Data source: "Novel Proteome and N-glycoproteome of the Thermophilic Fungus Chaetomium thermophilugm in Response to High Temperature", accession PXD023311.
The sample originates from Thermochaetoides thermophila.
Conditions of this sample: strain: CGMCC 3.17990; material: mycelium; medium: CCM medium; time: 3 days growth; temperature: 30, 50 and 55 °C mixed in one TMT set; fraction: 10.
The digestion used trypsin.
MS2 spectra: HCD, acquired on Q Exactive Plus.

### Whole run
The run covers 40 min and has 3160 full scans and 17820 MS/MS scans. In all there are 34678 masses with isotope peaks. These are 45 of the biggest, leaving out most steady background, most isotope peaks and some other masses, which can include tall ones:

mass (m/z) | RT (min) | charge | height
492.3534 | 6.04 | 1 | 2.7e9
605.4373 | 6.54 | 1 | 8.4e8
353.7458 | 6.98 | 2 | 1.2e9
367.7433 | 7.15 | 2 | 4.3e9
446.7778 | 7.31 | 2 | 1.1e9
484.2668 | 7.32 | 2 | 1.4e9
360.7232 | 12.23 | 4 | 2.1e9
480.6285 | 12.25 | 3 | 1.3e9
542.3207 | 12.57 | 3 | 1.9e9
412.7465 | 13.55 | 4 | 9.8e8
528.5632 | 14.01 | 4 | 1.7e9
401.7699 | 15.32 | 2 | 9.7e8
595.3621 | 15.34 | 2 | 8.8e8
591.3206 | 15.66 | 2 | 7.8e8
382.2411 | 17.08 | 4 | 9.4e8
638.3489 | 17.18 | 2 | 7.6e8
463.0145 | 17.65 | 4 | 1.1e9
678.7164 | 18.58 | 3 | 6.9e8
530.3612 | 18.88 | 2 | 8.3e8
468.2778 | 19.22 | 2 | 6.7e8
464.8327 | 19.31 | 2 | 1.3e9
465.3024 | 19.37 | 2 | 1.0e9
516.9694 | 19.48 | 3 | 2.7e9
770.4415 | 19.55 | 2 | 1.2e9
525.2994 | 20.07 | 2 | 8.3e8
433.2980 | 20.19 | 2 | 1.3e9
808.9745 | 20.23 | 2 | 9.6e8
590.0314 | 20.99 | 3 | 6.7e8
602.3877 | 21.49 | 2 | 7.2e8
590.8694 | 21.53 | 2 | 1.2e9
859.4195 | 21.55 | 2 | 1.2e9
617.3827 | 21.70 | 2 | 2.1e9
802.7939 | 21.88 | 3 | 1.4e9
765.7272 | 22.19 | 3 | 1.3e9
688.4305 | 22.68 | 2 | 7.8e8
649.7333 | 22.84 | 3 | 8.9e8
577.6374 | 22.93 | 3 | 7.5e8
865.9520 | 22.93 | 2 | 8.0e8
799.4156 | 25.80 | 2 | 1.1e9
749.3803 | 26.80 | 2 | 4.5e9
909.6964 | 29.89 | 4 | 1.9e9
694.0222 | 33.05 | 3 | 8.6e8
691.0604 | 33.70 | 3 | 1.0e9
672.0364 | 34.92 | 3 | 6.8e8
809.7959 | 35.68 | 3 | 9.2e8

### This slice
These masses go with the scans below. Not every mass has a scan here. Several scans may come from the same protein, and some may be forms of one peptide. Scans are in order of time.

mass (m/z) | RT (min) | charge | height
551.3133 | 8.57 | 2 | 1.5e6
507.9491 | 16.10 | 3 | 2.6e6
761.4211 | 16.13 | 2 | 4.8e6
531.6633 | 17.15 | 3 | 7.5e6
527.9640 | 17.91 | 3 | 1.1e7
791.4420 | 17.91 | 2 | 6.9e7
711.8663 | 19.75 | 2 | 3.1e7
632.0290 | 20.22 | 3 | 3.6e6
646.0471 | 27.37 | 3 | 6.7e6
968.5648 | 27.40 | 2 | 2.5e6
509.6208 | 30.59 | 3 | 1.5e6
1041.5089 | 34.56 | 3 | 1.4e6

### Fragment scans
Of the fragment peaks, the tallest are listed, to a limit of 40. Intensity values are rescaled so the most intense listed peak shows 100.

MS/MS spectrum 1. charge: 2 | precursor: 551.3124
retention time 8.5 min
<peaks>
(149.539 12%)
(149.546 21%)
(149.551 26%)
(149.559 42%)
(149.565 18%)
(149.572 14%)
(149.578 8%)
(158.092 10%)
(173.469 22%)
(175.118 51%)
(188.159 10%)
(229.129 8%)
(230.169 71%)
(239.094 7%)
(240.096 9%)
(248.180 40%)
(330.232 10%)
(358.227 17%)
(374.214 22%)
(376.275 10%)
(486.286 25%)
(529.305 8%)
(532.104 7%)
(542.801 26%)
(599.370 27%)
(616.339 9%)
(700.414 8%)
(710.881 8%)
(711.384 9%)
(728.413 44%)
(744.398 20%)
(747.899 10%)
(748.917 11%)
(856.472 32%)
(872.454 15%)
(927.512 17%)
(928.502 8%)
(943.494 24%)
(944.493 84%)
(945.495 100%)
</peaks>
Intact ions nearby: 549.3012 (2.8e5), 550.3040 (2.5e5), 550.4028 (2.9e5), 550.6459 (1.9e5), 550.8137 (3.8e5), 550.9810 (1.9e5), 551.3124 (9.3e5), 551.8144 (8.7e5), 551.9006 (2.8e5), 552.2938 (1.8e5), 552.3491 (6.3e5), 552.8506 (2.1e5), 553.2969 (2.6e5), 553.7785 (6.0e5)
Suggested sequence: [TMT6plex]-QQLEQAR
Est. probability: 99%
Annotated peaks: 175.118 = y1+ +R; 374.214 = y3+ +QA; 616.339 = y5+ +LE; 744.398 = y6+ +Q; 358.227 = b1+ +[TMT6plex]-Q; 486.286 = b2+ +Q; 599.370 = b3+ +L; 728.413 = b4+ +E; 856.472 = b5+ +Q; 927.512 = b6+ +A; 158.092 = y1-NH3+; 229.129 = y2-NH3+; 711.384 = b4-NH3+; 330.232 = a1+; 700.414 = a4+; 542.801 = parent-NH3++; 230.169 = whole tag

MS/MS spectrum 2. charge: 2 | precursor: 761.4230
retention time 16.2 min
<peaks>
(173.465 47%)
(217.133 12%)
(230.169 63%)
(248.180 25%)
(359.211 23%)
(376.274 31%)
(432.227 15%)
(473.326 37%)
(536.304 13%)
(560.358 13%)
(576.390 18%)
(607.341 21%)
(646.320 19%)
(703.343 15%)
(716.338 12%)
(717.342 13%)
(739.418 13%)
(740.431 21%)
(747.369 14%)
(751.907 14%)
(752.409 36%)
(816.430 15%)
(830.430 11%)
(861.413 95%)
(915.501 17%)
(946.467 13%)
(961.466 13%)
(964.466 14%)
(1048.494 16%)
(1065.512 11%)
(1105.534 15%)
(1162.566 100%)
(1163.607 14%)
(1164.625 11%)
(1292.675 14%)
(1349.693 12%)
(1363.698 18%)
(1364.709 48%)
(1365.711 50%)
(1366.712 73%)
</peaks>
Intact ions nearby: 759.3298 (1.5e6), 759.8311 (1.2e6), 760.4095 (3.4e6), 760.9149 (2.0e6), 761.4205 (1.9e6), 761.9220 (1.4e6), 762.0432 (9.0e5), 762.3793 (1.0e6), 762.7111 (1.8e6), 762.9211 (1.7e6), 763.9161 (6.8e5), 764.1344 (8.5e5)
Suggested sequence: [TMT6plex]-EGTGELVAC[Carbamidomethyl]K[TMT6plex]
Est. probability: 99%
Annotated peaks: 376.274 = y1+ +K[TMT6plex]; 536.304 = y2+ +C[Carbamidomethyl]; 607.341 = y3+ +A; 359.211 = b1+ +[TMT6plex]-E; 703.343 = b5+; 816.430 = b6+ +L; 915.501 = b7+ +V; 752.409 = parent-H2O++; 230.169 = whole tag

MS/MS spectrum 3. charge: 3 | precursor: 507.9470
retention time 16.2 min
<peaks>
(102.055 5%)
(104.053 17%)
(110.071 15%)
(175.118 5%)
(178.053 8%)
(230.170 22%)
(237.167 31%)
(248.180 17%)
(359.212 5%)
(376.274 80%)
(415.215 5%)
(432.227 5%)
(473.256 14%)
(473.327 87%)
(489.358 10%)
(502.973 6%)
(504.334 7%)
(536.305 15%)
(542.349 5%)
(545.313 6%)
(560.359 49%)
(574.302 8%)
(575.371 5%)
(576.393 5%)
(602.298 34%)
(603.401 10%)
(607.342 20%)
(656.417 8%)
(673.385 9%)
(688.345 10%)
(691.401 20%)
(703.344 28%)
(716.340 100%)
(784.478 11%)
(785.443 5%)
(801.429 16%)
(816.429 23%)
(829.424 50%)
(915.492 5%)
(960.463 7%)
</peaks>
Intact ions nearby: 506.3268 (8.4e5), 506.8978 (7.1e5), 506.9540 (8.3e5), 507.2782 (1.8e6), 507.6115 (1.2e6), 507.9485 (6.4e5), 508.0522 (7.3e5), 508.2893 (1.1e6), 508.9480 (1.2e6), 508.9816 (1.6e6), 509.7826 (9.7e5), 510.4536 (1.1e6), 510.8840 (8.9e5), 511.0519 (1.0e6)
The same neutral mass as scan 2, at another charge and at about the same time. Recurring here: that scan's b1+, b5+, b6+, b7+, y1+, y2+ and y3+.
Suggested sequence: [TMT6plex]-EGTGELVAC[Carbamidomethyl]K[TMT6plex]
Est. probability: 99%
Annotated peaks: 376.274 = y1+ +K[TMT6plex]; 536.305 = y2+ +C[Carbamidomethyl]; 607.342 = y3+ +A; 359.212 = b1+ +[TMT6plex]-E; 574.302 = b4+ +GTG; 703.344 = b5+ +E; 816.429 = b6+ +L; 915.492 = b7+ +V; 102.055 = imm E; 230.170 = whole tag

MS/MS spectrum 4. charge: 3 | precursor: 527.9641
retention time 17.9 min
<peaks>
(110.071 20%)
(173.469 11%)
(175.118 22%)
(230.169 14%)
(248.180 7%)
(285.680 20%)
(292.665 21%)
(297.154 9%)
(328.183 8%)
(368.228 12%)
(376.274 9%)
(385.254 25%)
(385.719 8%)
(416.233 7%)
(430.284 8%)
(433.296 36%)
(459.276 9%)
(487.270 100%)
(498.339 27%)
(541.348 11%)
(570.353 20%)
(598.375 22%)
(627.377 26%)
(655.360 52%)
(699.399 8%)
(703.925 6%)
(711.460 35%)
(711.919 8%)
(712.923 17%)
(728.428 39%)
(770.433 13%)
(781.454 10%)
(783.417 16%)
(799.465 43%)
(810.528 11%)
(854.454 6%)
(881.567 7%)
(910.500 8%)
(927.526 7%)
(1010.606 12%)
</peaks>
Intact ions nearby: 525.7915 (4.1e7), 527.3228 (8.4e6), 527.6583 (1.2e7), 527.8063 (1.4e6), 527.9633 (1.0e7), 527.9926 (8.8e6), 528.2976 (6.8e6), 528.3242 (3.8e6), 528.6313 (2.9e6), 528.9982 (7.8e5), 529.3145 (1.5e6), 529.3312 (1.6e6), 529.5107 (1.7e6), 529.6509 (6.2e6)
Suggested sequence: [TMT6plex]-EGAPAQATELPIR
Est. probability: 99%
Annotated peaks: 175.118 = y1+ +R; 385.254 = y3+ +PI; 498.339 = y4+ +L; 627.377 = y5+ +E; 728.428 = y6+ +T; 799.465 = y7+ +A; 927.526 = y8+ +Q; 416.233 = b2+ +[TMT6plex]-EG; 487.270 = b3+ +A; 655.360 = b5+ +PA; 783.417 = b6+ +Q; 854.454 = b7+ +A; 368.228 = y3-NH3+; 781.454 = y7-H2O+; 910.500 = y8-NH3+; 459.276 = a3+; 297.154 = int. PAQ; 230.169 = whole tag

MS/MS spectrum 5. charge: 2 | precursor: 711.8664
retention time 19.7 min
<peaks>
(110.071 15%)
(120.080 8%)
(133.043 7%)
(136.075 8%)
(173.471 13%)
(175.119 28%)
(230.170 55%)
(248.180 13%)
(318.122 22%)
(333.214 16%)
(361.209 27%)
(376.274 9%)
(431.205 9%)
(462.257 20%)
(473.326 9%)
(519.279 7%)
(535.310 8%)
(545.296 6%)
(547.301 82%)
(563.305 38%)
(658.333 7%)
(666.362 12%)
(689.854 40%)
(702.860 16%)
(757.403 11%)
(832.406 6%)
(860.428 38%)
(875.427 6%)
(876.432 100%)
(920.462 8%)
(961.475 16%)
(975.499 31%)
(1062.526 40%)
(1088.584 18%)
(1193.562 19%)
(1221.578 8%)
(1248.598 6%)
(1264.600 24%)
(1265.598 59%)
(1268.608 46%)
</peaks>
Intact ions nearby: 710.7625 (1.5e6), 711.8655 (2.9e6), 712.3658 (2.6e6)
Suggested sequence: [TMT6plex]-MTTPTDVLC[Carbamidomethyl]R
Est. probability: 99%
Annotated peaks: 175.119 = y1+ +R; 547.301 = y4+ +VLC[Carbamidomethyl]; 860.428 = y7+ +PTD; 961.475 = y8+ +T; 1062.526 = y9+ +T; 361.209 = b1+ +[TMT6plex]-M; 462.257 = b2+ +T; 563.305 = b3+ +T; 876.432 = b6+ +PTD; 975.499 = b7+ +V; 1088.584 = b8+ +L; 318.122 = y2-NH3+; 431.205 = y3-NH3+; 545.296 = b3-H2O+; 333.214 = a1+; 535.310 = a3+; 702.860 = parent-H2O++; 133.043 = imm C(cam); 230.170 = whole tag

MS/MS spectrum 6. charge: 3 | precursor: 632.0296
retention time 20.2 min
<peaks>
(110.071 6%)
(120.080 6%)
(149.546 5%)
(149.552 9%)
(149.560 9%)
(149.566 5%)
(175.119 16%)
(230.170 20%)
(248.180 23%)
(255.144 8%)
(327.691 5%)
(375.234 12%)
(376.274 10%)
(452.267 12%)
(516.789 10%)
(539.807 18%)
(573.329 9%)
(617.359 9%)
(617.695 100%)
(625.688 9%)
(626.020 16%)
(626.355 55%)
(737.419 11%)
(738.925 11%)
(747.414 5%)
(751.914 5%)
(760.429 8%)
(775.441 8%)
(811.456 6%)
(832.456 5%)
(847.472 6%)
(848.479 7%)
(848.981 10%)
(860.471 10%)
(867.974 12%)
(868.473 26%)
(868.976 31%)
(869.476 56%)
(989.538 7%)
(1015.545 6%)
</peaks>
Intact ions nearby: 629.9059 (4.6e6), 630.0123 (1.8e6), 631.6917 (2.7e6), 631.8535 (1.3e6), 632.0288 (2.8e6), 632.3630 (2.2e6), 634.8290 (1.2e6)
Suggested sequence: [TMT6plex]-NSK[TMT6plex]DEIITNFPR with an M+2 precursor
Est. probability: 70%
Annotated peaks: 175.119 = y1+ +R; 747.414 = y6+; 989.538 = y8+ +EI; 452.267 = b4++; 516.789 = b5++ +E; 573.329 = b6++ +I; 737.419 = b9++ +ITN; 255.144 = y2-NH3+; 1015.545 = b5-NH3+; 625.688 = parent-NH3+++; 120.080 = imm F; 230.170 = whole tag; 626.020 = parent-NH3+++ isotope; 626.355 = parent-NH3+++ 2nd isotope

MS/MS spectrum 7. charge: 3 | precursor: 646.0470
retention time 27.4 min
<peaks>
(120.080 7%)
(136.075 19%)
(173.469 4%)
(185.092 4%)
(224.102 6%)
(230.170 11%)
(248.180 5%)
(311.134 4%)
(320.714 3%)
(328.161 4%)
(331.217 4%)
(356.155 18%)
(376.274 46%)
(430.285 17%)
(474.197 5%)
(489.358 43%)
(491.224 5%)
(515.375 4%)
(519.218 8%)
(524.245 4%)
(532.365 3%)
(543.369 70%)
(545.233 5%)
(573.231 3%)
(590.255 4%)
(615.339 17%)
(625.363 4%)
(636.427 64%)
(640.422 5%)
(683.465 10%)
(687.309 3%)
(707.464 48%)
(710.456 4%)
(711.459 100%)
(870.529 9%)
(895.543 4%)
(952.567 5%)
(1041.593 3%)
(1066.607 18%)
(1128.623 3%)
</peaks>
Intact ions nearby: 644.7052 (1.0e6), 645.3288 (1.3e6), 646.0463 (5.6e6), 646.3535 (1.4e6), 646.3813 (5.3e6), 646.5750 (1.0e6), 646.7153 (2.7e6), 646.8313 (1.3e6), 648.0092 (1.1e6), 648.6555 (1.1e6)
Suggested sequence: [TMT6plex]-TVIPAPSGNYAFIK[TMT6plex]
Est. probability: 99%
Annotated peaks: 376.274 = y1+ +K[TMT6plex]; 489.358 = y2+ +I; 636.427 = y3+ +F; 707.464 = y4+ +A; 870.529 = y5+ +Y; 1041.593 = y7+ +GN; 1128.623 = y8+ +S; 331.217 = b1+ +[TMT6plex]-T; 430.285 = b2+ +V; 543.369 = b3+ +I; 640.422 = b4+ +P; 711.459 = b5+ +A; 895.543 = b7+ +PS; 952.567 = b8+ +G; 1066.607 = b9+ +N; 515.375 = a3+; 683.465 = a5+; 185.092 = int. PS; 356.155 = int. PSGN; 519.218 = int. PSGNY; 524.245 = int. PAPSGN; 590.255 = int. PSGNYA; 120.080 = imm F; 136.075 = imm Y; 230.170 = whole tag

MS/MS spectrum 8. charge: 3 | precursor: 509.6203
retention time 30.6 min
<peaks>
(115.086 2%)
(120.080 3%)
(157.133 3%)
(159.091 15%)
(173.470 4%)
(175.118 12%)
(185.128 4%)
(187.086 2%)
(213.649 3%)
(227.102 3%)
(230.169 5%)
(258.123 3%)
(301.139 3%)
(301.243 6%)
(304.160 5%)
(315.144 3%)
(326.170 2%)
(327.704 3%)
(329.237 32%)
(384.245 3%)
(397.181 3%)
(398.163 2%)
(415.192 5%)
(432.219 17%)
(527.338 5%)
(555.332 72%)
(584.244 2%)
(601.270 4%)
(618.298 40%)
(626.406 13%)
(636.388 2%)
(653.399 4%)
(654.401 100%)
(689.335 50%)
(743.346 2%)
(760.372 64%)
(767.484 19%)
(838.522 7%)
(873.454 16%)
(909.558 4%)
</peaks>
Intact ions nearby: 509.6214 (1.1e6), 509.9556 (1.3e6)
Suggested sequence: [TMT6plex]-VPEVLAAWQER
Est. probability: 99%
Annotated peaks: 175.118 = y1+ +R; 304.160 = y2+ +E; 432.219 = y3+ +Q; 618.298 = y4+ +W; 689.335 = y5+ +A; 760.372 = y6+ +A; 873.454 = y7+ +L; 329.237 = b1+ +[TMT6plex]-V; 555.332 = b3+ +PE; 654.401 = b4+ +V; 767.484 = b5+ +L; 838.522 = b6+ +A; 909.558 = b7+ +A; 415.192 = y3-NH3+; 601.270 = y4-NH3+; 301.139 = y4-NH3++; 743.346 = y6-NH3+; 636.388 = b4-H2O+; 301.243 = a1+; 527.338 = a3+; 626.406 = a4+; 157.133 = int. LA-CO; 185.128 = int. LA; 227.102 = int. PE; 258.123 = int. AW; 315.144 = int. WQ; 326.170 = int. PEV; 159.091 = imm W; 230.169 = whole tag

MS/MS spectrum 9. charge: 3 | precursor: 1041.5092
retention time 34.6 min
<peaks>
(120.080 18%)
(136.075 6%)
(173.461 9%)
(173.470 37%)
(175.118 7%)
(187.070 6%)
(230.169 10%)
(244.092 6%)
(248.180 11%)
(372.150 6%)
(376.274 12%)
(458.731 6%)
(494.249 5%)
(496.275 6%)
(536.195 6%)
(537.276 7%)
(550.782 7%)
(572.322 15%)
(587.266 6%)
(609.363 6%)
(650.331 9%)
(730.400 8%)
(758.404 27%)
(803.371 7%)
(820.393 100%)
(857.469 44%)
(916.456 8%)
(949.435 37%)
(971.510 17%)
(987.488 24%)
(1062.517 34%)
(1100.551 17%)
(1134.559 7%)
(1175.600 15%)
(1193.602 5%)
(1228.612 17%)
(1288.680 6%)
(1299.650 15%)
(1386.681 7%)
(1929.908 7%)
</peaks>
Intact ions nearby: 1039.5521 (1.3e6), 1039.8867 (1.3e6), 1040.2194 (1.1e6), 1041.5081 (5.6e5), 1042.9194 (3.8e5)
Suggested sequence: [TMT6plex]-DINWVNEQASGEFDLLLEPGENTFR
Est. probability: 99%
Annotated peaks: 175.118 = y1+ +R; 537.276 = y4+ +NTF; 820.393 = y7+ +PGE; 949.435 = y8+ +E; 1062.517 = y9+ +L; 1175.600 = y10+ +L; 1288.680 = y11+ +L; 572.322 = b3+ +[TMT6plex]-DIN; 758.404 = b4+ +W; 857.469 = b5+ +V; 971.510 = b6+ +N; 1100.551 = b7+ +E; 1228.612 = b8+ +Q; 1299.650 = b9+ +A; 1386.681 = b10+ +S; 803.371 = y7-NH3+; 1929.908 = b15-H2O+; 187.070 = int. GE; 244.092 = int. NE; 372.150 = int. NEQ; 120.080 = imm F; 230.169 = whole tag

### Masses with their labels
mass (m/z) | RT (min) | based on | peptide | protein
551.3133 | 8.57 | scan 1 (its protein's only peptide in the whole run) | [TMT6plex]-QQLEQAR | Uncharacterized protein (G0SBN6) (rests on one peptide)
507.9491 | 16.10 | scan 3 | [TMT6plex]-EGTGELVAC[Carbamidomethyl]K[TMT6plex] | non-specific serine/threonine protein kinase (G0SA62)
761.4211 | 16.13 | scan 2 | [TMT6plex]-EGTGELVAC[Carbamidomethyl]K[TMT6plex] | non-specific serine/threonine protein kinase (G0SA62)
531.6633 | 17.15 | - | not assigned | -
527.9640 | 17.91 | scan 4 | [TMT6plex]-EGAPAQATELPIR | methionine--tRNA ligase (G0S6M0)
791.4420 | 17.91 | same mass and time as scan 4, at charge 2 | [TMT6plex]-EGAPAQATELPIR | methionine--tRNA ligase (G0S6M0)
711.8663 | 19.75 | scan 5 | [TMT6plex]-MTTPTDVLC[Carbamidomethyl]R | non-specific serine/threonine protein kinase (G0RZX2)
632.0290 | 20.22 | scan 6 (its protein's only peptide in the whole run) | [TMT6plex]-NSK[TMT6plex]DEIITNFPR with an M+2 precursor (uncertain) | Serine/threonine-protein phosphatase (G0S563), if the peptide is right (rests on one peptide)
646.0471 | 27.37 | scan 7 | [TMT6plex]-TVIPAPSGNYAFIK[TMT6plex] | non-specific serine/threonine protein kinase (G0SA62)
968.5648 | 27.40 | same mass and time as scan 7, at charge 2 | [TMT6plex]-TVIPAPSGNYAFIK[TMT6plex] | non-specific serine/threonine protein kinase (G0SA62)
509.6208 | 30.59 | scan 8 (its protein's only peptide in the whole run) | [TMT6plex]-VPEVLAAWQER | RNA polymerase II subunit A C-terminal domain phosphatase SSU72 (G0SF07) (rests on one peptide)
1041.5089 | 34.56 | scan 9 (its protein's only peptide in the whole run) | [TMT6plex]-DINWVNEQASGEFDLLLEPGENTFR | Uncharacterized protein (G0S549) (rests on one peptide)

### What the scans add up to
- Scans 2, 3 and 7: 2 peptides of non-specific serine/threonine protein kinase (CTHT_0041130, G0SA62, Chaetomium thermophilum). These scans cover residues 105-118 and 134-143 of its 853 residues.